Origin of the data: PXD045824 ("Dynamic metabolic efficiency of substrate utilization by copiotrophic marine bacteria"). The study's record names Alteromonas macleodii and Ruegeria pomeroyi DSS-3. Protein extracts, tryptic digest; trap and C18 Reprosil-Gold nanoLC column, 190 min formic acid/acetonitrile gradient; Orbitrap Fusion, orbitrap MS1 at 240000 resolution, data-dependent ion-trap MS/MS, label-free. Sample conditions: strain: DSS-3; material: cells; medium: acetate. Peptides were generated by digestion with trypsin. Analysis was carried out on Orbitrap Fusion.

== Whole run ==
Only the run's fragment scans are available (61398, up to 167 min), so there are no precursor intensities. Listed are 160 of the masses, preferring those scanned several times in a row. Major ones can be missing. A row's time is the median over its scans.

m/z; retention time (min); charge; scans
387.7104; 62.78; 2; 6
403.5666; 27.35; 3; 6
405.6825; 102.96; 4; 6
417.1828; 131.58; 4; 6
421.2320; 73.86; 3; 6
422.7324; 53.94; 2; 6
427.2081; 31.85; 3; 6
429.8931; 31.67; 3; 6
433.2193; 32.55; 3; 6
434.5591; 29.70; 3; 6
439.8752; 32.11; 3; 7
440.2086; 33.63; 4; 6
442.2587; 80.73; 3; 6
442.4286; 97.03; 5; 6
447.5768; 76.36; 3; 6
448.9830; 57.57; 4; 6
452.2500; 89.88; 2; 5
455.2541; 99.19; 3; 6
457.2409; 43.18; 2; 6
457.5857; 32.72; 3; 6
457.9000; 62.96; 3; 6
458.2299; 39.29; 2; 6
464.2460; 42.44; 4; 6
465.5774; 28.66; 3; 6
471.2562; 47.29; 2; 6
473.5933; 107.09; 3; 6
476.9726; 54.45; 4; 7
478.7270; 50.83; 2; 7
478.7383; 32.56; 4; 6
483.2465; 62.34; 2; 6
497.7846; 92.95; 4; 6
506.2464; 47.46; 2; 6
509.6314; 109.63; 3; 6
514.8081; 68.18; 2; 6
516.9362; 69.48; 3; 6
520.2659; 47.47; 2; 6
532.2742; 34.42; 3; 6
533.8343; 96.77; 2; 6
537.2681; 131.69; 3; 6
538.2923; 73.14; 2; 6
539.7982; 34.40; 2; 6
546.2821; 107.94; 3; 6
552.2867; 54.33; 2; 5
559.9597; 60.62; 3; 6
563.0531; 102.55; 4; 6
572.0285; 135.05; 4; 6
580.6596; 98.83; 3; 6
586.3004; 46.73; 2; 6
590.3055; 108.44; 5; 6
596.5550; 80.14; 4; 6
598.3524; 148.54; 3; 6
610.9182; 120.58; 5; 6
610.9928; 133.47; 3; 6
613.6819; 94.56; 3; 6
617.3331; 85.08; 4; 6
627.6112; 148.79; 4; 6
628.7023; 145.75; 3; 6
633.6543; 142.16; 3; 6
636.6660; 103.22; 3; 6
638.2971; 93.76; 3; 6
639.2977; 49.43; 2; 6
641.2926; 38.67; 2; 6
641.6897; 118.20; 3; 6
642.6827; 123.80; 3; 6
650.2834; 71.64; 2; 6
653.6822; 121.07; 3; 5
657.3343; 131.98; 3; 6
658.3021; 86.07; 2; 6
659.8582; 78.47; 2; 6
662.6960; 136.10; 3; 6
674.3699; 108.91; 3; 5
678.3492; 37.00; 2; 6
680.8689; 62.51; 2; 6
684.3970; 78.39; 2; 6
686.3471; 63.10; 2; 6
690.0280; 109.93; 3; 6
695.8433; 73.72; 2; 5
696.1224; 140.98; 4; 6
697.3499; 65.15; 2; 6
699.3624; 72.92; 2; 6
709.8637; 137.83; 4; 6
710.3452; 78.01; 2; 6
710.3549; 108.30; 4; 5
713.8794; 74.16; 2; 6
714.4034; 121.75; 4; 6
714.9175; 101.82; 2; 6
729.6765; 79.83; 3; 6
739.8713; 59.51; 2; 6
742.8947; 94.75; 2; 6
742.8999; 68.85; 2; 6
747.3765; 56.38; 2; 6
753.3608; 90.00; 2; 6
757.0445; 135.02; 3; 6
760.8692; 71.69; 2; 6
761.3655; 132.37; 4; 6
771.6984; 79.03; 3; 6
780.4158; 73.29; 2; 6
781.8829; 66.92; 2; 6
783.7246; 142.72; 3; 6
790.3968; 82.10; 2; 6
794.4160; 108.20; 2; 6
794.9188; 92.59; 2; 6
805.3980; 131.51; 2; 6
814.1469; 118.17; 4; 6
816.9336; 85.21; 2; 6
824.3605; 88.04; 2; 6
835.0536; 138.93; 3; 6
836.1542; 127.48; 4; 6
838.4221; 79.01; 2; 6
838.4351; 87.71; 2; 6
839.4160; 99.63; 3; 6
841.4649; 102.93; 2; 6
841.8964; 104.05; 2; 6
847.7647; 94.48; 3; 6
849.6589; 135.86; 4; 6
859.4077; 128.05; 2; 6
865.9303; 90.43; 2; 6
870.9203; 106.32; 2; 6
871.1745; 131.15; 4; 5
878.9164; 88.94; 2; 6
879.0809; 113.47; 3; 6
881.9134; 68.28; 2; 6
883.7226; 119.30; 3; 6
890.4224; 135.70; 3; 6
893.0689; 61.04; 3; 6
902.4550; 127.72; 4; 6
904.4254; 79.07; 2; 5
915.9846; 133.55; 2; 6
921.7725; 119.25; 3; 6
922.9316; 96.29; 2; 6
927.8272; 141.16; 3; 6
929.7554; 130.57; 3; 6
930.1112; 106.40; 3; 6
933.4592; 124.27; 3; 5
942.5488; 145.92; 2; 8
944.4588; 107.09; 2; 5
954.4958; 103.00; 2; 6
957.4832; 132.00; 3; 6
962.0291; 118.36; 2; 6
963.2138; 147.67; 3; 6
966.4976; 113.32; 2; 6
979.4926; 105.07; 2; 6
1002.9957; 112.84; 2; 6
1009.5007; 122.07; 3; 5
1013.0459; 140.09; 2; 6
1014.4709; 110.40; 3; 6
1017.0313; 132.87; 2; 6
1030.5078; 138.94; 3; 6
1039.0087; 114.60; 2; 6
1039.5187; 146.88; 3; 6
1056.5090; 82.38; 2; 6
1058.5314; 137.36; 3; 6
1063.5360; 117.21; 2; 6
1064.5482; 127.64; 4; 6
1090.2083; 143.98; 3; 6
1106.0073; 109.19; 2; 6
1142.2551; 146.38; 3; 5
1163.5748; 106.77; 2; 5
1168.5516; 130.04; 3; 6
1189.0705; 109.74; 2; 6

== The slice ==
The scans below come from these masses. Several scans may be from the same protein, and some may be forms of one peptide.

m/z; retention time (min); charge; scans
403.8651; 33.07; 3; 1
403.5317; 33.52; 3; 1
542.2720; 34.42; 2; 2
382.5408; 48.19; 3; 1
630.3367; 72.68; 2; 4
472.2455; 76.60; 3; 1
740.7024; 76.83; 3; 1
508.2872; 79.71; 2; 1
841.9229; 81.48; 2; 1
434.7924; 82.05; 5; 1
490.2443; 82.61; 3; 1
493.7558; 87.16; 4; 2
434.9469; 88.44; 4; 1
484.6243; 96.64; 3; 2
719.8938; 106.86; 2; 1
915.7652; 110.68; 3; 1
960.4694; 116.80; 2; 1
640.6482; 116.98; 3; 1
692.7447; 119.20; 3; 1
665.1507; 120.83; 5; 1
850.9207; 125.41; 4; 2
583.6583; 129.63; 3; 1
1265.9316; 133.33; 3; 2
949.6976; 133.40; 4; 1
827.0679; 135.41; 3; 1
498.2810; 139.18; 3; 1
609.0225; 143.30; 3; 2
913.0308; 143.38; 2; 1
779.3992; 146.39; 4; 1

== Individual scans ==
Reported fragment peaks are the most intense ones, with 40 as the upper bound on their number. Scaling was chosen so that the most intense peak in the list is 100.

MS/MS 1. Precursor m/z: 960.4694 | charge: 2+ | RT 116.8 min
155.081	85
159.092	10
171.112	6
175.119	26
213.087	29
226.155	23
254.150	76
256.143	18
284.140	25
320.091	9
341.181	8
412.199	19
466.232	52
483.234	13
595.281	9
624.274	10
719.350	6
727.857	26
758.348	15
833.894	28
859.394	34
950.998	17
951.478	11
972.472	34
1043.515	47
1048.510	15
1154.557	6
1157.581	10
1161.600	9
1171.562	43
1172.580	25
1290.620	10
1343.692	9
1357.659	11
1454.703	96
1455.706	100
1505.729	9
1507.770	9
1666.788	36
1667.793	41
Fragment matches: 175.119 [y1 +R], 595.281 [y4 +EQY], 758.348 [y5 +Y], 859.394 [y6 +T], 972.472 [y7 +L], 1043.515 [y8 +A], 1171.562 [y9 +Q], 1357.659 [y10 +W], 727.857 [y11++ +P], 1666.788 [y13 +PD], 833.894 [y13++], 155.081 [b2 +PG], 254.150 [b3 +V], 466.232 [b5 +PD], 1454.703 [b13], 1154.557 [y9-NH3], 719.350 [y11-NH3++], 226.155 [a3], 213.087 [internal-PD], 256.143 [internal-PW-CO], 284.140 [internal-PW], 412.199 [internal-PWQ], 483.234 [internal-PWQA], 624.274 [internal-PDPWQ], 159.092 [imm W], 1455.706 [b13 isotope], 1667.793 [y13 isotope]
Putative peptide: PGVPDPWQALTYEQYR
Confidence in the match: 99%
Runners-up: n/a
From: Periplasmic glucan biosynthesis protein MdoG (mdoG, Q5LPF9)

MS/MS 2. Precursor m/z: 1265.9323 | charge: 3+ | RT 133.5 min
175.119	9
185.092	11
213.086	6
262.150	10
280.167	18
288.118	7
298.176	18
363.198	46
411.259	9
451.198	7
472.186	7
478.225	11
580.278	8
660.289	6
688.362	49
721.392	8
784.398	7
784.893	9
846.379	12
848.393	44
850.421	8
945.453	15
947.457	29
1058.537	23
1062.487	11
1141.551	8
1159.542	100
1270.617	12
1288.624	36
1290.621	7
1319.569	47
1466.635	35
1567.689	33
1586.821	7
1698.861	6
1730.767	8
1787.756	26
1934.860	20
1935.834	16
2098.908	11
Fragment matches: 175.119 [y1 +R], 262.150 [y2 +S], 363.198 [y3 +T], 478.225 [y4 +D], 688.362 [y6 +PL], 848.393 [y7 +C[Carbamidomethyl]], 947.457 [y8 +V], 1062.487 [y9 +D], 1159.542 [y10 +P], 580.278 [y10++], 1319.569 [y11 +C[Carbamidomethyl]], 660.289 [y11++], 1466.635 [y12 +F], 1567.689 [y13 +T], 1730.767 [y14 +Y], 1787.756 [y15 +G], 288.118 [b3 +GET], 846.379 [b8], 945.453 [b9 +V], 1058.537 [b10 +I], 1288.624 [b12 +TE], 1698.861 [b16], 1270.617 [b12-H2O], 784.398 [b15-H2O++], 784.893 [b15-NH3++], 185.092 [internal-PS], 213.086 [internal-PD], 280.167 [internal-PSL-H2O], 298.176 [internal-PSL], 411.259 [internal-PSLL], 472.186 [internal-C[Carbamidomethyl]PDV], 721.392 [internal-PSLLYF]
Putative peptide: GETVTDKDVITEPSLLYFGYTFC[Carbamidomethyl]PDVC[Carbamidomethyl]PLDTSR
Confidence in the match: 99%
Runners-up: n/a
From: Regulatory protein SenC (senC, Q5LLQ6)

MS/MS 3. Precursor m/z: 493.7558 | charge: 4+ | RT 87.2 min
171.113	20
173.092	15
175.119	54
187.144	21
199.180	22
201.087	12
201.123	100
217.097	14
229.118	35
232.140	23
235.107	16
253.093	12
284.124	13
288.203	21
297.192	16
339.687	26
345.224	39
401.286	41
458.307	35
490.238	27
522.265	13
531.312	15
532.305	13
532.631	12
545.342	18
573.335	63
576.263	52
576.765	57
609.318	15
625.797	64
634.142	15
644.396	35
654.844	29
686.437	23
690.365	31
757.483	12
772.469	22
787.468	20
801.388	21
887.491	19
Fragment matches: 175.119 [y1 +R], 288.203 [y2 +I], 401.286 [y3 +L], 772.469 [y7], 887.491 [y8 +D], 235.107 [a2]
Putative peptide: FDDFRPAVHDSNGLLIR
Confidence in the match: 90%
Runners-up: n/a
From: Periplasmic glucan biosynthesis protein MdoG (mdoG, Q5LPF9)

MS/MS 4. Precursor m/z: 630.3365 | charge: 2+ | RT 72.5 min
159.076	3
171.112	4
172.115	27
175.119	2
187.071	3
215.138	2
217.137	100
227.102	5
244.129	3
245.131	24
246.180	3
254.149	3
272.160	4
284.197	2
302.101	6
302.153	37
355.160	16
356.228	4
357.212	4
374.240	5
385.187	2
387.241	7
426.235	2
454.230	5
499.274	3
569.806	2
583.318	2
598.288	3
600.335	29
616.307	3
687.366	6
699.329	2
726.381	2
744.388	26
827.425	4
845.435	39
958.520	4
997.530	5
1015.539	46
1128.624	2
Fragment matches: 246.180 [y2 +VK], 374.240 [y3 +Q], 600.335 [y5 +PE], 687.366 [y6 +S], 744.388 [y7 +G], 845.435 [y8 +T], 958.520 [y9 +L], 1015.539 [y10 +G], 1128.624 [y11 +I], 245.131 [b2 +MI], 302.153 [b3 +G], 356.228 [y3-H2O], 357.212 [y3-NH3], 726.381 [y7-H2O], 827.425 [y8-H2O], 997.530 [y10-H2O], 499.274 [y10-H2O++], 217.137 [a2], 159.076 [internal-TG], 171.112 [internal-IG], 215.138 [internal-LT], 227.102 [internal-PE], 254.149 [internal-GLT-H2O], 272.160 [internal-GLT], 284.197 [internal-IGL], 355.160 [internal-PEQ], 454.230 [internal-PEQV]
Putative peptide: MIGLTGSPEQVK
Confidence in the match: 99%
Runners-up: n/a
From: Regulatory protein SenC (senC, Q5LLQ6)

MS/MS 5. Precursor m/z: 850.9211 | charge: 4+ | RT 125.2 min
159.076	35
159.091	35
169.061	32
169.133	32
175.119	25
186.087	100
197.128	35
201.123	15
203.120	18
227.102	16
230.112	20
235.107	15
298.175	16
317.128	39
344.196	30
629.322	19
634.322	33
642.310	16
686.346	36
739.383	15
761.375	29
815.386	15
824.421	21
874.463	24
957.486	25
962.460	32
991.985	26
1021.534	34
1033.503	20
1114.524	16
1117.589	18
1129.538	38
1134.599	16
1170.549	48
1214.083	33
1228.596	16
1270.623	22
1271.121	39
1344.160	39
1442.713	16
Fragment matches: 175.119 [y1 +R], 739.383 [y6], 957.486 [y8 +FA], 1129.538 [y10 +GD], 1228.596 [y11 +V], 1214.083 [y22++], 1270.623 [y23++ +I], 1344.160 [y24++ +F], 186.087 [b2 +GQ], 317.128 [b3 +M], 169.061 [b2-NH3], 298.175 [internal-VTP], 344.196 [internal-PVF], 1271.121 [y23++ isotope]
Putative peptide: GQMVTPVFISIDADRDTPEVVGDFAANLHER picked at isotope +1
Confidence in the match: 90%
Runners-up: n/a
From: Regulatory protein SenC (senC, Q5LLQ6)

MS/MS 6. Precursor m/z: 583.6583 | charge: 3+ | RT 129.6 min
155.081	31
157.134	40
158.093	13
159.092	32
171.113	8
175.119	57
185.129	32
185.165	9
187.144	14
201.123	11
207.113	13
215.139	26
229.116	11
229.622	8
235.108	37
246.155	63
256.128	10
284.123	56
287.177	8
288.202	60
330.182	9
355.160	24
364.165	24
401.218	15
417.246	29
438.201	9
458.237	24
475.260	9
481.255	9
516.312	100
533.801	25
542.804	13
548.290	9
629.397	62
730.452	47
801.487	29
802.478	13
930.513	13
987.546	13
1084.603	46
Fragment matches: 175.119 [y1 +R], 288.202 [y2 +L], 417.246 [y3 +E], 516.312 [y4 +V], 629.397 [y5 +L], 730.452 [y6 +T], 801.487 [y7 +A], 930.513 [y8 +E], 987.546 [y9 +G], 1084.603 [y10 +P], 542.804 [y10++], 185.129 [b2 +LA], 158.093 [y1-NH3], 533.801 [y10-H2O++], 401.218 [b4-H2O], 548.290 [b5-H2O], 157.134 [a2], 155.081 [internal-PG], 187.144 [internal-TL-CO], 201.123 [internal-VE-CO], 207.113 [internal-FS-CO], 215.139 [internal-TL], 229.116 [internal-VE], 235.108 [internal-FS], 284.123 [internal-PGE], 355.160 [internal-PGEA]
Putative peptide: LAFSFVPGEATLVELR
Confidence in the match: 99%
Runners-up: n/a
From: Periplasmic glucan biosynthesis protein MdoG (mdoG, Q5LPF9)

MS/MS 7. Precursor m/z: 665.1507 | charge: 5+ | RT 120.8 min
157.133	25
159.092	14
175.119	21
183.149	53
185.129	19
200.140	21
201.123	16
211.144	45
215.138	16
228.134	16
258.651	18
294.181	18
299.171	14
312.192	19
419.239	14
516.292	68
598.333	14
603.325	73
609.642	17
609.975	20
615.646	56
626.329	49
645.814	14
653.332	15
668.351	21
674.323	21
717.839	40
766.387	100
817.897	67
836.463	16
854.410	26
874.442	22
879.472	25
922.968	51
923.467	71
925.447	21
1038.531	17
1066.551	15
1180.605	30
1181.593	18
Fragment matches: 175.119 [y1 +R], 668.351 [y5], 854.410 [y7 +GE], 925.447 [y8 +A], 1038.531 [y9 +L], 645.814 [y11++ +HD], 674.323 [y12++ +G], 717.839 [y13++ +S], 817.897 [y15++ +TV], 874.442 [y16++ +L], 922.968 [y17++ +P], 615.646 [y17+++], 626.329 [b5], 836.463 [b7 +PL], 1066.551 [b9 +TE], 1180.605 [b10 +N], 598.333 [a5], 157.133 [internal-IA-CO], 183.149 [internal-LP-CO], 185.129 [internal-IA], 200.140 [internal-NI-CO], 201.123 [internal-TV], 211.144 [internal-LP], 215.138 [internal-LT], 228.134 [internal-NI], 294.181 [internal-PLT-H2O], 299.171 [internal-NIA], 312.192 [internal-PLT], 923.467 [y17++ isotope]
Putative peptide: FLDHLPLTENIALPLTVSGHDLAGEHENLR
Confidence in the match: 99%
Runners-up: n/a
From: Cell division ATP-binding protein FtsE (ftsE, Q5LXB5)
Probably mixed in: GLNAQWTDGGLLYSPPFR/3 at m/z 664.67, with 419.239 [y3], 516.292 [y4], 603.325 [y5], 766.387 [y6], 879.472 [y7]

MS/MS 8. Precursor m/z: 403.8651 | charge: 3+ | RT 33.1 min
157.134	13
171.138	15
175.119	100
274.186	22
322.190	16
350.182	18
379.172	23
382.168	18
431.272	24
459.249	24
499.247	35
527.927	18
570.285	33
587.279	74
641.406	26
Fragment matches: 175.119 [y1 +R], 587.279 [y5], 322.190 [b3 +HIA], 459.249 [b4 +H]
Putative peptide: HIAHYPEGER picked at isotope +1
Confidence in the match: 80%
Runners-up: n/a
From: Integral membrane protein (SPO3138, Q5LNR5), if the peptide is right

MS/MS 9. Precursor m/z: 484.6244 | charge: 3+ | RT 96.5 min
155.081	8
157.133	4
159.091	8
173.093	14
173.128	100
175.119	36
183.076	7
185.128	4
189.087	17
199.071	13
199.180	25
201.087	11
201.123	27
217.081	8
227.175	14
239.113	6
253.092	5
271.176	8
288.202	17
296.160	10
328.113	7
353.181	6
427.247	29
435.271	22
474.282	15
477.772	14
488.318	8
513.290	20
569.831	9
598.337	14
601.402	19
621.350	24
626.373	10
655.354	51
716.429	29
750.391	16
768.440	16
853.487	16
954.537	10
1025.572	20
Fragment matches: 175.119 [y1 +R], 288.202 [y2 +I], 488.318 [y4 +SL], 601.402 [y5 +L], 716.429 [y6 +D], 853.487 [y7 +H], 427.247 [y7++], 954.537 [y8 +T], 477.772 [y8++], 1025.572 [y9 +A], 513.290 [y9++], 569.831 [y10++ +I], 626.373 [y11++ +L], 201.123 [b2 +TV], 271.176 [y2-NH3], 173.128 [a2], 155.081 [internal-AT-H2O], 157.133 [internal-IA-CO], 173.093 [internal-AT], 185.128 [internal-IA], 199.180 [internal-LI-CO], 227.175 [internal-LI], 239.113 [internal-TH], 253.092 [internal-HD]
Putative peptide: TVLIATHDLSLIR
Confidence in the match: 99%
Runners-up: n/a
From: Cell division ATP-binding protein FtsE (ftsE, Q5LXB5)

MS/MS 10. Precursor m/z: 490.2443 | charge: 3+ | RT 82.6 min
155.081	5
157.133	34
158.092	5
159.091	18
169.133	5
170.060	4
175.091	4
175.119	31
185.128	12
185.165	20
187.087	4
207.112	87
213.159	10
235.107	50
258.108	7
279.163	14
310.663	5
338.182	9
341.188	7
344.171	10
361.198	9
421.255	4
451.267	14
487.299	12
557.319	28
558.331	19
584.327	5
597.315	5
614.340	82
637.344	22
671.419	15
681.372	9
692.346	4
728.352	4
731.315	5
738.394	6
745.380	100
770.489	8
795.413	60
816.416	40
Fragment matches: 175.119 [y1 +R], 338.182 [y2 +Y], 451.267 [y3 +L], 637.344 [y4 +W], 187.087 [b3++ +DKE], 731.315 [b7], 158.092 [y1-NH3], 310.663 [y4-NH3++], 159.091 [imm W]
Putative peptide: DKEAASEVWLYR picked at isotope +2
Confidence in the match: 70%
Runners-up: n/a
From: Periplasmic glucan biosynthesis protein MdoG (mdoG, Q5LPF9), if the peptide is right

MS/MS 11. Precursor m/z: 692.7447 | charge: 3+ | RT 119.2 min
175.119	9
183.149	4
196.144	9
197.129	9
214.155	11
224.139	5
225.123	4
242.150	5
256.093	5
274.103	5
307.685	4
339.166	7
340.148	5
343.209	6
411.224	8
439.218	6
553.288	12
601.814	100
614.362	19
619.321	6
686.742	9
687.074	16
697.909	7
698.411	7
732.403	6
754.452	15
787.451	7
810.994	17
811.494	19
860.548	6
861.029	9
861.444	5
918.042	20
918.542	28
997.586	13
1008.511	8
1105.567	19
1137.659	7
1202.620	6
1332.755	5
Fragment matches: 175.119 [y1 +R], 614.362 [y6], 307.685 [y6++], 1137.659 [y11], 697.909 [y13++ +TR], 754.452 [y14++ +L], 810.994 [y15++ +L], 918.042 [y17++ +DV], 242.150 [b2 +QL], 224.139 [b2-H2O], 225.123 [b2-NH3], 339.166 [b3-H2O], 340.148 [b3-NH3], 439.218 [b4-NH3], 1332.755 [b12-NH3], 214.155 [a2], 686.742 [precursor-H2O+++], 687.074 [precursor-NH3+++], 411.224 [internal-PIAE], 698.411 [y13++ isotope], 811.494 [y15++ isotope], 918.542 [y17++ isotope]
Putative peptide: QLDVLLTRPIAEIPASLAR
Confidence in the match: 90%
Runners-up: n/a
From: ABC transporter, ATP-binding protein (SPO3642, Q5LMC2)

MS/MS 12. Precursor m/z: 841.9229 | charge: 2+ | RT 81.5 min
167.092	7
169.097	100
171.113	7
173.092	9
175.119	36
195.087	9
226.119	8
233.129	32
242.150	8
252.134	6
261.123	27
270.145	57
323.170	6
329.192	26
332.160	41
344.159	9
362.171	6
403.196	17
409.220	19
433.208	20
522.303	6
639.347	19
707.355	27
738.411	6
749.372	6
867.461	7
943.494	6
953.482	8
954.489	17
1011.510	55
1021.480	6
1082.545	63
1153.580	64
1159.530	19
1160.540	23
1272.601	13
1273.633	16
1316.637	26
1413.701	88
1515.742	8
Fragment matches: 175.119 [y1 +R], 639.347 [y5], 738.411 [y6 +V], 867.461 [y7 +E], 954.489 [y8 +S], 1011.510 [y9 +G], 1082.545 [y10 +A], 1153.580 [y11 +A], 1316.637 [y12 +Y], 1413.701 [y13 +P], 707.355 [y13++], 169.097 [b2 +PA], 270.145 [b3 +T], 749.372 [y14-NH3++], 252.134 [b3-H2O], 242.150 [a3], 173.092 [internal-AT], 233.129 [internal-PY-CO], 261.123 [internal-PY], 332.160 [internal-PYA], 344.159 [internal-TPY-H2O], 362.171 [internal-TPY], 403.196 [internal-PYAA], 433.208 [internal-ATPY]
Putative peptide: PATPYAAGSEVTLSYR
Confidence in the match: 99%
Runners-up: n/a
From: Periplasmic glucan biosynthesis protein MdoG (mdoG, Q5LPF9)

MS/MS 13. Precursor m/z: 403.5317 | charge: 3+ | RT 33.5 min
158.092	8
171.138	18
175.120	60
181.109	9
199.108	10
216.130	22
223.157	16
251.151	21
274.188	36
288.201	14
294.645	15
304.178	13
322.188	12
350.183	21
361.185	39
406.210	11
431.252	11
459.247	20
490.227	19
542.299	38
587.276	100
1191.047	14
Fragment matches: 175.120 [y1 +R], 361.185 [y3 +GE], 490.227 [y4 +E], 587.276 [y5 +P], 251.151 [b2 +HI], 322.188 [b3 +A], 459.247 [b4 +H], 158.092 [y1-NH3], 304.178 [b3-H2O], 223.157 [a2], 431.252 [a4]
Putative peptide: HIAHYPEGER
Confidence in the match: 99%
Runners-up: n/a
From: Integral membrane protein (SPO3138, Q5LNR5)

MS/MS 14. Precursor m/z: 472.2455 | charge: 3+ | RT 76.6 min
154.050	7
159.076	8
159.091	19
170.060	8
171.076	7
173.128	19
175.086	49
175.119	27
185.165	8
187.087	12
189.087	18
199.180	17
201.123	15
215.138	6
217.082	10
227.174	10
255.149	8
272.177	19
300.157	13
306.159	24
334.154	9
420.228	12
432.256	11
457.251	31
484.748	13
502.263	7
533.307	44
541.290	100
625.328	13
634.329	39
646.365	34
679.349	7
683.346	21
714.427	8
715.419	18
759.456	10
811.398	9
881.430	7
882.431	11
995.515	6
Fragment matches: 175.119 [y1 +R], 457.251 [y4 +PGQ], 683.346 [y6 +PE], 420.228 [y7++ +R], 484.748 [y8++ +E], 541.290 [y9++ +L], 634.329 [y10++ +W], 334.154 [b2 +FW], 625.328 [y10-H2O++], 306.159 [a2], 159.091 [imm W]
Putative peptide: FWLERPEPGQR
Confidence in the match: 99%
Runners-up: n/a
From: Periplasmic glucan biosynthesis protein MdoG (mdoG, Q5LPF9)

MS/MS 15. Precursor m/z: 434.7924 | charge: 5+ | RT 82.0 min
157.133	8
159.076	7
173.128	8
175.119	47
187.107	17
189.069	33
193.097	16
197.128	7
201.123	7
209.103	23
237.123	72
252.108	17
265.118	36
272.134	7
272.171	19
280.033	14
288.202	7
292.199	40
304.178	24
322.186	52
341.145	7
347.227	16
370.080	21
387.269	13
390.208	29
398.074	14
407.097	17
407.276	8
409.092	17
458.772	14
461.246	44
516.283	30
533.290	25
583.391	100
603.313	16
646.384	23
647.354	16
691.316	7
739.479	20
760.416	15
Fragment matches: none
Putative peptide: no reliable match

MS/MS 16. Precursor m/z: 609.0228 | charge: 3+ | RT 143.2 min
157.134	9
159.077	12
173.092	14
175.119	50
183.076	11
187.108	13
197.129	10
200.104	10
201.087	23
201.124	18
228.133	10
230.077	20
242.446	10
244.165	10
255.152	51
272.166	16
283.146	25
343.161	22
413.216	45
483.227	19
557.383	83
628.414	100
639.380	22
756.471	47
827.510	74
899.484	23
Fragment matches: 175.119 [y1 +R], 557.383 [y5], 628.414 [y6 +A], 756.471 [y7 +Q], 827.510 [y8 +A], 159.077 [b2 +TG], 272.166 [b3 +I], 899.484 [b9], 244.165 [a3], 173.092 [internal-TA], 200.104 [internal-AQ], 228.133 [internal-LN], 230.077 [internal-ND], 343.161 [internal-LND]
Putative peptide: TGITALLNDVAQAGLVLR
Confidence in the match: 90%
Runners-up: n/a
From: ABC transporter, ATP-binding protein (SPO3642, Q5LMC2)

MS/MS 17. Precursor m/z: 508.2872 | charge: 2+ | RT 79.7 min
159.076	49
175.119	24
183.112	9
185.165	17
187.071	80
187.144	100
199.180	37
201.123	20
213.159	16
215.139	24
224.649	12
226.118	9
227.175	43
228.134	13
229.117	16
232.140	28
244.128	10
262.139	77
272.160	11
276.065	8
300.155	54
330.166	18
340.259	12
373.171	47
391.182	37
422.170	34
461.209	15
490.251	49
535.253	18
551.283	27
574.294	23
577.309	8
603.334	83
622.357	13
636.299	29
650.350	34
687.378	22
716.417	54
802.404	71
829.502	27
Fragment matches: 262.139 [y2 +DK], 391.182 [y3 +E], 490.251 [y4 +V], 603.334 [y5 +L], 716.417 [y6 +L], 829.502 [y7 +L], 187.071 [b2 +GE], 300.155 [b3 +L], 244.128 [y2-H2O], 373.171 [y3-H2O], 159.076 [a2], 272.160 [a3], 185.165 [internal-LV-CO], 199.180 [internal-LL-CO], 201.123 [internal-VE-CO], 213.159 [internal-LV], 227.175 [internal-LL], 229.117 [internal-VE], 340.259 [internal-LLL]
Putative peptide: GELLLVEDK
Confidence in the match: 99%
Runners-up: n/a
From: ABC transporter, ATP-binding protein (SPO3642, Q5LMC2)
Probably mixed in: TLDLLNDGR/2 at m/z 508.77, with 175.119 [y1], 215.139 [b2], 232.140 [y2], 330.166 [b3], 461.209 [y4], 574.294 [y5], 687.378 [y6], 802.404 [y7]

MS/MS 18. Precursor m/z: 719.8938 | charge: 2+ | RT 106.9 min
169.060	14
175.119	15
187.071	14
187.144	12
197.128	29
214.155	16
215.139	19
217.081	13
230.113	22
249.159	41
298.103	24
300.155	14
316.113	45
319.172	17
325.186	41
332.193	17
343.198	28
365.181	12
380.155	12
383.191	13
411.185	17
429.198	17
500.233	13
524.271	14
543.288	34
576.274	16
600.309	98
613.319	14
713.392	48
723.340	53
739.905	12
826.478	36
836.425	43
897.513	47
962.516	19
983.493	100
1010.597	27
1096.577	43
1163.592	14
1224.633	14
Fragment matches: 332.193 [y4], 543.288 [y6 +PN], 600.309 [y7 +G], 713.392 [y8 +L], 826.478 [y9 +L], 897.513 [y10 +A], 1010.597 [y11 +L], 187.071 [b2 +EG], 316.113 [b3 +E], 429.198 [b4 +I], 613.319 [b6 +LA], 169.060 [b2-H2O], 298.103 [b3-H2O], 411.185 [b4-H2O], 524.271 [b5-H2O], 300.155 [internal-GEI]
Putative peptide: EGEILALLGPNGAGK
Confidence in the match: 90%
Runners-up: n/a
From: ABC transporter, ATP-binding protein (SPO3642, Q5LMC2)
Probably mixed in: ITQIFLFQEGSR/2 at m/z 719.89, with 175.119 [y1], 215.139 [b2], 319.172 [y3], 343.198 [b3], 576.274 [y5], 723.340 [y6], 836.425 [y7], 983.493 [y8], 1096.577 [y9], 1224.633 [y10]

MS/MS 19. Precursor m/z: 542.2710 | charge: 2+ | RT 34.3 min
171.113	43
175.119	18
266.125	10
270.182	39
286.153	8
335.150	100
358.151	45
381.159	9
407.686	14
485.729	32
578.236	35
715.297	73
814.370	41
Fragment matches: 175.119 [y1 +R], 335.150 [y2 +C[Carbamidomethyl]], 578.236 [y4 +QD], 715.297 [y5 +H], 358.151 [y5++], 814.370 [y6 +V], 407.686 [y6++], 485.729 [y8++ +GV], 171.113 [b2 +IG], 270.182 [b3 +V], 266.125 [internal-HQ]
Putative peptide: IGVVHQDC[Carbamidomethyl]R
Confidence in the match: 99%
Runners-up: n/a
From: Cell division ATP-binding protein FtsE (ftsE, Q5LXB5)

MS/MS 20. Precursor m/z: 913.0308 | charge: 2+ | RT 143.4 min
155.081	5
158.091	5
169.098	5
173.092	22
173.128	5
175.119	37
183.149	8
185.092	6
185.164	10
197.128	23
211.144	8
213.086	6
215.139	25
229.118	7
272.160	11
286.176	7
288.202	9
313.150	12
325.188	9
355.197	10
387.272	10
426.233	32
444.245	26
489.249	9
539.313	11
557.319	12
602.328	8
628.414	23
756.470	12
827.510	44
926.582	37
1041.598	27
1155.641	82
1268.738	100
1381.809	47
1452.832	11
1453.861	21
Same neutral mass as scan 16, at another charge and at about the same time. Recurring here: that scan's b3, y1, y6, y7 and y8.
Fragment matches: 175.119 [y1 +R], 288.202 [y2 +L], 387.272 [y3 +V], 628.414 [y6 +AGL], 756.470 [y7 +Q], 827.510 [y8 +A], 926.582 [y9 +V], 1041.598 [y10 +D], 1155.641 [y11 +N], 1268.738 [y12 +L], 1381.809 [y13 +L], 1452.832 [y14 +A], 272.160 [b3 +TGI], 444.245 [b5 +TA], 557.319 [b6 +L], 158.091 [y1-NH3], 355.197 [b4-H2O], 426.233 [b5-H2O], 539.313 [b6-H2O], 155.081 [internal-TA-H2O], 173.092 [internal-TA], 197.128 [internal-IT-H2O], 215.139 [internal-IT], 286.176 [internal-ITA]
Putative peptide: TGITALLNDVAQAGLVLR
Confidence in the match: 98%
Runners-up: n/a
From: ABC transporter, ATP-binding protein (SPO3642, Q5LMC2)

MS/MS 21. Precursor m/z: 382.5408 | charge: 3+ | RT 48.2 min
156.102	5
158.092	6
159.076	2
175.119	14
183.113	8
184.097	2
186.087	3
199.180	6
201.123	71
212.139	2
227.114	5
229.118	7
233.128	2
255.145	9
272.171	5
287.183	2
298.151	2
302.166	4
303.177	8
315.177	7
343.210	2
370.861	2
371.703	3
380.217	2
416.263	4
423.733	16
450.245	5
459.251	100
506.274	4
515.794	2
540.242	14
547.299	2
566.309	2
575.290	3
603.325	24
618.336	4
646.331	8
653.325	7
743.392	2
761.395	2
Fragment matches: 175.119 [y1 +R], 272.171 [y2 +P], 343.210 [y3 +A], 506.274 [y4 +Y], 603.325 [y5 +P], 302.166 [y5++], 380.217 [y6++ +R], 423.733 [y7++ +S], 459.251 [y8++ +A], 515.794 [y9++ +L], 229.118 [b2 +DL], 158.092 [y1-NH3], 255.145 [y2-NH3], 371.703 [y6-NH3++], 450.245 [y8-H2O++], 201.123 [a2], 159.076 [internal-AS], 315.177 [internal-ASR]
Putative peptide: DLASRPYAPR
Confidence in the match: 99%
Runners-up: n/a
From: Periplasmic glucan biosynthesis protein MdoG (mdoG, Q5LPF9)

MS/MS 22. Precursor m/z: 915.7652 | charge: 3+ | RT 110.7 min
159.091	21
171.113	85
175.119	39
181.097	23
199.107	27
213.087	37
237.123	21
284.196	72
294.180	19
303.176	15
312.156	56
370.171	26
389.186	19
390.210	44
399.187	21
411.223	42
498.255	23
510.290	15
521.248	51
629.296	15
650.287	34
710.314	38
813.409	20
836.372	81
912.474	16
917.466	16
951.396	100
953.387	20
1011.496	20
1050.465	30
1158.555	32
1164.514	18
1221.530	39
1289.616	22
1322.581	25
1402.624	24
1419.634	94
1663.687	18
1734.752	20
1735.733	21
Fragment matches: 175.119 [y1 +R], 303.176 [y2 +Q], 390.210 [y3 +S], 521.248 [y4 +M], 650.287 [y5 +E], 836.372 [y6 +W], 951.396 [y7 +D], 1050.465 [y8 +V], 1164.514 [y9 +N], 1221.530 [y10 +G], 1322.581 [y11 +T], 1419.634 [y12 +P], 710.314 [y12++], 1663.687 [y14 +DE], 1734.752 [y15 +A], 171.113 [b2 +AV], 284.196 [b3 +I], 813.409 [b8], 912.474 [b9 +V], 1402.624 [y12-NH3], 181.097 [internal-PT-H2O], 199.107 [internal-PT], 213.087 [internal-PD], 312.156 [internal-PDV], 370.171 [internal-PTGN], 399.187 [internal-SPDV], 411.223 [internal-PDVV], 510.290 [internal-PDVVV], 159.091 [imm W]
Putative peptide: AVIMSPDVVVADEPTGNVDWEMSQR
Confidence in the match: 99%
Runners-up: n/a
From: Cell division ATP-binding protein FtsE (ftsE, Q5LXB5)

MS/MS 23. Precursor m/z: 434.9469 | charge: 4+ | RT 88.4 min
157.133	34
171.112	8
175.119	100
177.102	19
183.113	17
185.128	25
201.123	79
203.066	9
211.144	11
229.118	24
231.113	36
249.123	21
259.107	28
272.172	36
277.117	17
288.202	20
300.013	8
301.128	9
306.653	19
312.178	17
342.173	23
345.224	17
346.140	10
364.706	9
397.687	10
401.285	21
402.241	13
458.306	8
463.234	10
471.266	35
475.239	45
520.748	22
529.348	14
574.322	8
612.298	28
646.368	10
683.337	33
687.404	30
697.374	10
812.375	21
Fragment matches: 175.119 [y1 +R], 312.178 [y2 +H], 475.239 [y3 +Y], 612.298 [y4 +H], 306.653 [y4++], 683.337 [y5 +A], 342.173 [y5++], 812.375 [y6 +E], 463.234 [y7++ +L], 520.748 [y8++ +D], 277.117 [b2 +EF], 397.687 [y6-H2O++], 259.107 [b2-H2O], 346.140 [b3-H2O], 249.123 [a2], 201.123 [internal-DL-CO], 203.066 [internal-SD], 229.118 [internal-DL], 301.128 [internal-HY]
Putative peptide: EFSDFADLEAHYHR
Confidence in the match: 99%
Runners-up: n/a
From: Periplasmic glucan biosynthesis protein MdoG (mdoG, Q5LPF9)

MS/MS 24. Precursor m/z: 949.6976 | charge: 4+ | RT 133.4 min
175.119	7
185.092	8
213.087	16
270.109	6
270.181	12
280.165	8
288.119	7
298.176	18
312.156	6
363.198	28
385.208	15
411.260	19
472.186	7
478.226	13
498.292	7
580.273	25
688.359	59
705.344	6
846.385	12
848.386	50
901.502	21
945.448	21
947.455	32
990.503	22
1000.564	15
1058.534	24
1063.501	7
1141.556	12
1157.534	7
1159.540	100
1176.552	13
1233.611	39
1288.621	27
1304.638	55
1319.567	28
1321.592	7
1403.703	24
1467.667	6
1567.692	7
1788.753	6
The same neutral mass as scan 2, in a different charge state and at about the same time. Recurring here: scan 2's y4, y6, y7, y8, y10, y10++, y11 and y13.
Fragment matches: 175.119 [y1 +R], 363.198 [y3 +TS], 478.226 [y4 +D], 688.359 [y6 +PL], 848.386 [y7 +C[Carbamidomethyl]], 947.455 [y8 +V], 1159.540 [y10 +PD], 580.273 [y10++], 1319.567 [y11 +C[Carbamidomethyl]], 1567.692 [y13 +TF], 288.119 [b3 +GET], 846.385 [b8], 945.448 [b9 +V], 1058.534 [b10 +I], 1288.621 [b12 +TE], 270.109 [b3-H2O], 1141.556 [b11-H2O], 185.092 [internal-PS], 213.087 [internal-PD], 280.165 [internal-PSL-H2O], 298.176 [internal-PSL], 312.156 [internal-PDV], 411.260 [internal-PSLL], 472.186 [internal-C[Carbamidomethyl]PDV]
Putative peptide: GETVTDKDVITEPSLLYFGYTFC[Carbamidomethyl]PDVC[Carbamidomethyl]PLDTSR
Confidence in the match: 90%
Runners-up: n/a
From: Regulatory protein SenC (senC, Q5LLQ6)

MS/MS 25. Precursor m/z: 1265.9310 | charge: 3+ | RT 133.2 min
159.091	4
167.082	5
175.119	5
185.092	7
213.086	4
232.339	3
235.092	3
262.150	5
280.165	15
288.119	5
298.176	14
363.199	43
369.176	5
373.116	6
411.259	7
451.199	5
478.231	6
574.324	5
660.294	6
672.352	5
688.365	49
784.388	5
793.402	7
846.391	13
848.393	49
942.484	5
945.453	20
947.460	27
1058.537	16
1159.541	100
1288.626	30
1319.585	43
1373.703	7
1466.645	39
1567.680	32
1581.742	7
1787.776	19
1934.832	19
Same precursor as scan 2 and at about the same time. The peaks in common include that scan's y7, y8, y10, y11, y11++, y12, y13 and y15.
Fragment matches: 175.119 [y1 +R], 262.150 [y2 +S], 363.199 [y3 +T], 478.231 [y4 +D], 688.365 [y6 +PL], 848.393 [y7 +C[Carbamidomethyl]], 947.460 [y8 +V], 1159.541 [y10 +PD], 1319.585 [y11 +C[Carbamidomethyl]], 660.294 [y11++], 1466.645 [y12 +F], 1567.680 [y13 +T], 1787.776 [y15 +GY], 1934.832 [y16 +F], 288.119 [b3 +GET], 846.391 [b8], 945.453 [b9 +V], 1058.537 [b10 +I], 1288.626 [b12 +TE], 793.402 [b15++ +PSL], 369.176 [b4-H2O], 784.388 [b15-H2O++], 167.082 [internal-PS-H2O], 185.092 [internal-PS], 213.086 [internal-PD], 280.165 [internal-PSL-H2O], 298.176 [internal-PSL], 373.116 [internal-C[Carbamidomethyl]PD], 411.259 [internal-PSLL], 574.324 [internal-PSLLY]
Putative peptide: GETVTDKDVITEPSLLYFGYTFC[Carbamidomethyl]PDVC[Carbamidomethyl]PLDTSR
Confidence in the match: 99%
Runners-up: n/a
From: Regulatory protein SenC (senC, Q5LLQ6)

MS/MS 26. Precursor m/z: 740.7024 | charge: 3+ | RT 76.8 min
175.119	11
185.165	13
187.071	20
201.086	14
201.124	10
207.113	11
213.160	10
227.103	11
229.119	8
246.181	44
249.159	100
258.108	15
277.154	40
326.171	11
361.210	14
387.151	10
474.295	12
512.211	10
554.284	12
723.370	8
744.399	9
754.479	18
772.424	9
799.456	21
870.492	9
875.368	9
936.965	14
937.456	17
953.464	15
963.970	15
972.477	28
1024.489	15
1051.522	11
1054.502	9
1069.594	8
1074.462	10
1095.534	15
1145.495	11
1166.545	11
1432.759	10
Fragment matches: 175.119 [y1 +R], 326.171 [y5++], 972.477 [y15++], 277.154 [b2 +LY], 963.970 [y15-NH3++], 249.159 [a2]
Putative peptide: LYDISWFM[Oxidation]RNLNEYIAR
Confidence in the match: 60%
Runners-up: n/a
From: Transposase IS200 like family protein (BFV95_1655, A0AB36G2U8, Alteromonas macleodii), if the peptide is right

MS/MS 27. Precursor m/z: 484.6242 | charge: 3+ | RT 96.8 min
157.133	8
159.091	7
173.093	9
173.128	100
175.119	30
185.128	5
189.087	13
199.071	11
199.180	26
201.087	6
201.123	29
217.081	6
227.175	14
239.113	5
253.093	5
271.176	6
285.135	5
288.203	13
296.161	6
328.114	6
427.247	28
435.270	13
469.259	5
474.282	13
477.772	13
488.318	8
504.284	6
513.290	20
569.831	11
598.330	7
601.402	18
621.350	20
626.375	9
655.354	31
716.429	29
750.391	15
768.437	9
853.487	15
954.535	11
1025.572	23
The same precursor as scan 9 and at about the same time. The peaks in common include scan 9's y7, y7++, y8, y8++, y9, y9++, y10++ and y11++.
Fragment matches: 175.119 [y1 +R], 288.203 [y2 +I], 488.318 [y4 +SL], 601.402 [y5 +L], 716.429 [y6 +D], 853.487 [y7 +H], 427.247 [y7++], 954.535 [y8 +T], 477.772 [y8++], 1025.572 [y9 +A], 513.290 [y9++], 569.831 [y10++ +I], 626.375 [y11++ +L], 201.123 [b2 +TV], 271.176 [y2-NH3], 469.259 [y8-NH3++], 504.284 [y9-H2O++], 173.128 [a2], 157.133 [internal-IA-CO], 173.093 [internal-AT], 185.128 [internal-IA], 199.180 [internal-LI-CO], 227.175 [internal-LI], 239.113 [internal-TH], 253.093 [internal-HD]
Putative peptide: TVLIATHDLSLIR
Confidence in the match: 99%
Runners-up: n/a
From: Cell division ATP-binding protein FtsE (ftsE, Q5LXB5)

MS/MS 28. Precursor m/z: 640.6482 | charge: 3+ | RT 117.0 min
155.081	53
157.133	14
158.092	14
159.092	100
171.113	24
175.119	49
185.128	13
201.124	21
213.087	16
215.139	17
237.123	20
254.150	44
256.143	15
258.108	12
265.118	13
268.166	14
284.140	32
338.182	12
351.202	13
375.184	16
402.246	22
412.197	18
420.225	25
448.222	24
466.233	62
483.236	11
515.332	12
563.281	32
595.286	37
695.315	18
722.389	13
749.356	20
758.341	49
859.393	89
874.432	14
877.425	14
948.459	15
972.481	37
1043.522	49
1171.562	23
The same neutral mass as scan 1, at another charge and at about the same time. Recurring here: that scan's b5, y1, y4, y5, y6, y7, y8 and y9.
Fragment matches: 175.119 [y1 +R], 338.182 [y2 +Y], 595.286 [y4 +EQ], 758.341 [y5 +Y], 859.393 [y6 +T], 972.481 [y7 +L], 1043.522 [y8 +A], 1171.562 [y9 +Q], 155.081 [b2 +PG], 254.150 [b3 +V], 351.202 [b4 +P], 466.233 [b5 +D], 563.281 [b6 +P], 749.356 [b7 +W], 877.425 [b8 +Q], 948.459 [b9 +A], 158.092 [y1-NH3], 874.432 [y14-H2O++], 448.222 [b5-H2O], 157.133 [internal-AL-CO], 185.128 [internal-AL], 213.087 [internal-PD], 215.139 [internal-LT], 237.123 [internal-TY-CO], 256.143 [internal-PW-CO], 258.108 [internal-EQ], 265.118 [internal-TY], 284.140 [internal-PW], 412.197 [internal-PWQ], 483.236 [internal-PWQA], 695.315 [internal-PDPWQA], 159.092 [imm W]
Putative peptide: PGVPDPWQALTYEQYR
Confidence in the match: 99%
Runners-up: n/a
From: Periplasmic glucan biosynthesis protein MdoG (mdoG, Q5LPF9)

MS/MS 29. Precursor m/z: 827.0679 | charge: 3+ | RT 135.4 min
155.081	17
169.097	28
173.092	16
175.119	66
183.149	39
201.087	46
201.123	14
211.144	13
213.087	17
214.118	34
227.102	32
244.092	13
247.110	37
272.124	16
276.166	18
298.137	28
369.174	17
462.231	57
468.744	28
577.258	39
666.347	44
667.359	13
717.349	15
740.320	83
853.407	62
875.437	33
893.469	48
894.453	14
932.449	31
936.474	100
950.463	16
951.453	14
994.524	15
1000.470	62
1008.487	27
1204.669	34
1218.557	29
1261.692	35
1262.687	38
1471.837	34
Fragment matches: 175.119 [y1 +R], 462.231 [y4 +ATD], 577.258 [y5 +D], 740.320 [y6 +Y], 853.407 [y7 +L], 1000.470 [y8 +F], 1218.557 [y10 +SM], 950.463 [b9], 875.437 [b8-H2O], 932.449 [b9-H2O]
Putative peptide: EELDHVGLGPLTSMFLYDATDR
Confidence in the match: 90%
Runners-up: n/a
From: Periplasmic glucan biosynthesis protein MdoG (mdoG, Q5LPF9)

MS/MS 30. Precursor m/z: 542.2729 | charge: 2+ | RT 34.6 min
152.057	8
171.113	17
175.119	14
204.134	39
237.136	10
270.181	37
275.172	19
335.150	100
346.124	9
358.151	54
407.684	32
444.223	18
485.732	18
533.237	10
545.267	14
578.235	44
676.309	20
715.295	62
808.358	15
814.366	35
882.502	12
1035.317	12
Same precursor as scan 19 and at about the same time. The peaks in common include scan 19's y1, y2, y4, y5, y5++, y6, y6++ and y8++.
Fragment matches: 175.119 [y1 +R], 335.150 [y2 +C[Carbamidomethyl]], 578.235 [y4 +QD], 715.295 [y5 +H], 358.151 [y5++], 814.366 [y6 +V], 407.684 [y6++], 485.732 [y8++ +GV], 171.113 [b2 +IG], 270.181 [b3 +V], 237.136 [internal-VH]
Putative peptide: IGVVHQDC[Carbamidomethyl]R
Confidence in the match: 99%
Runners-up: n/a
From: Cell division ATP-binding protein FtsE (ftsE, Q5LXB5)

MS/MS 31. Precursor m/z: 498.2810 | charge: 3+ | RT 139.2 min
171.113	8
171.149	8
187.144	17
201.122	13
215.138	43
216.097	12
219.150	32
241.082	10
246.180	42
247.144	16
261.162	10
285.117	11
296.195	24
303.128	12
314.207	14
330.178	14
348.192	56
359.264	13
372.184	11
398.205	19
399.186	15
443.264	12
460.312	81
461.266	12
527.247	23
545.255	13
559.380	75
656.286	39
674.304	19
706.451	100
Fragment matches: 246.180 [y2 +VK], 359.264 [y3 +L], 460.312 [y4 +T], 559.380 [y5 +V], 706.451 [y6 +F], 216.097 [b2 +QS], 303.128 [b3 +S], 545.255 [b5 +LE], 285.117 [b3-H2O], 398.205 [b4-H2O], 399.186 [b4-NH3], 527.247 [b5-H2O], 656.286 [b6-H2O], 187.144 [internal-TL-CO], 201.122 [internal-SL], 215.138 [internal-TL], 219.150 [internal-FV-CO], 247.144 [internal-FV], 296.195 [internal-VTL-H2O], 314.207 [internal-VTL], 330.178 [internal-FVT-H2O], 348.192 [internal-FVT]
Putative peptide: QSSLEEIFVTLVK
Confidence in the match: 99%
Runners-up: n/a
From: ABC transporter, ATP-binding protein (SPO3642, Q5LMC2)

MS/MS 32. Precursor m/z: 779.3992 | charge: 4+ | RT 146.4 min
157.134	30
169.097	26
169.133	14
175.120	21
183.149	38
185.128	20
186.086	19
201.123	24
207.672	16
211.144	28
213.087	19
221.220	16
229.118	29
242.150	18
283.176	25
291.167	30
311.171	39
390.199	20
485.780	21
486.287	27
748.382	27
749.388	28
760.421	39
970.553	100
Fragment matches: none
Putative peptide: unknown

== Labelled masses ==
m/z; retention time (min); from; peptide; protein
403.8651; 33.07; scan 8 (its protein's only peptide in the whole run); HIAHYPEGER picked at isotope +1 (uncertain); Integral membrane protein (Q5LNR5), if the peptide is right (rests on one peptide)
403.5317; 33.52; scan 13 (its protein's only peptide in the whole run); HIAHYPEGER; Integral membrane protein (Q5LNR5) (rests on one peptide)
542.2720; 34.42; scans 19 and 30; IGVVHQDC[Carbamidomethyl]R; ftsE
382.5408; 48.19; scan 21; DLASRPYAPR; mdoG
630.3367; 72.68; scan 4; MIGLTGSPEQVK; senC
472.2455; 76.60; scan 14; FWLERPEPGQR; mdoG
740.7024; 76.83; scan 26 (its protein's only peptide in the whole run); LYDISWFM[Oxidation]RNLNEYIAR (uncertain); Transposase IS200 like family protein (A0AB36G2U8), if the peptide is right (rests on one peptide)
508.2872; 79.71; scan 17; GELLLVEDK; ABC transporter, ATP-binding protein (Q5LMC2)
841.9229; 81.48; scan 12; PATPYAAGSEVTLSYR; mdoG
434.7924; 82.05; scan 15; unassigned; -
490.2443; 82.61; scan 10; DKEAASEVWLYR picked at isotope +2 (uncertain); mdoG, if the peptide is right
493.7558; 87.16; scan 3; FDDFRPAVHDSNGLLIR; mdoG
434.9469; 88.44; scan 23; EFSDFADLEAHYHR; mdoG
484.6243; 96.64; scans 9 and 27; TVLIATHDLSLIR; ftsE
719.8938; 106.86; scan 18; EGEILALLGPNGAGK; ABC transporter, ATP-binding protein (Q5LMC2)
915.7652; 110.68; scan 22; AVIMSPDVVVADEPTGNVDWEMSQR; ftsE
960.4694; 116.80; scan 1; PGVPDPWQALTYEQYR; mdoG
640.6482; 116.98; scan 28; PGVPDPWQALTYEQYR; mdoG
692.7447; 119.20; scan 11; QLDVLLTRPIAEIPASLAR; ABC transporter, ATP-binding protein (Q5LMC2)
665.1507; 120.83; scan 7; FLDHLPLTENIALPLTVSGHDLAGEHENLR; ftsE
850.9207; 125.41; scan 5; GQMVTPVFISIDADRDTPEVVGDFAANLHER picked at isotope +1; senC
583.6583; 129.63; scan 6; LAFSFVPGEATLVELR; mdoG
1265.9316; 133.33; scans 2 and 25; GETVTDKDVITEPSLLYFGYTFC[Carbamidomethyl]PDVC[Carbamidomethyl]PLDTSR; senC
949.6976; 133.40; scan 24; GETVTDKDVITEPSLLYFGYTFC[Carbamidomethyl]PDVC[Carbamidomethyl]PLDTSR; senC
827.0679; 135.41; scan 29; EELDHVGLGPLTSMFLYDATDR; mdoG
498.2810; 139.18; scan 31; QSSLEEIFVTLVK; ABC transporter, ATP-binding protein (Q5LMC2)
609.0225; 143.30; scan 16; TGITALLNDVAQAGLVLR; ABC transporter, ATP-binding protein (Q5LMC2)
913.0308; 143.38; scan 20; TGITALLNDVAQAGLVLR; ABC transporter, ATP-binding protein (Q5LMC2)
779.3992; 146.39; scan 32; unassigned; -

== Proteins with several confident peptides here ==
- Scans 1, 3, 6, 12, 14, 21, 23, 28 and 29: 8 peptides of Periplasmic glucan biosynthesis protein MdoG (mdoG, Q5LPF9). These scans cover residues 41-66, 197-207, 246-267, 270-286, 324-337, 375-390 and 464-479 of its 499 residues. Scan 10 may belong here too.
- Scans 2, 4, 5, 24 and 25: 3 peptides of Regulatory protein SenC (senC, Q5LLQ6). These scans cover residues 59-91 and 103-145 of its 206 residues.
- Scans 7, 9, 19, 22, 27 and 30: 4 peptides of Cell division ATP-binding protein FtsE (ftsE, Q5LXB5). These scans cover residues 98-136, 168-192 and 206-218 of its 243 residues.
- Scans 11, 16, 17, 18, 20 and 31: 5 peptides of ABC transporter, ATP-binding protein (SPO3642, Q5LMC2). These scans cover residues 30-44, 210-218, 229-247, 270-287 and 293-305 of its 309 residues.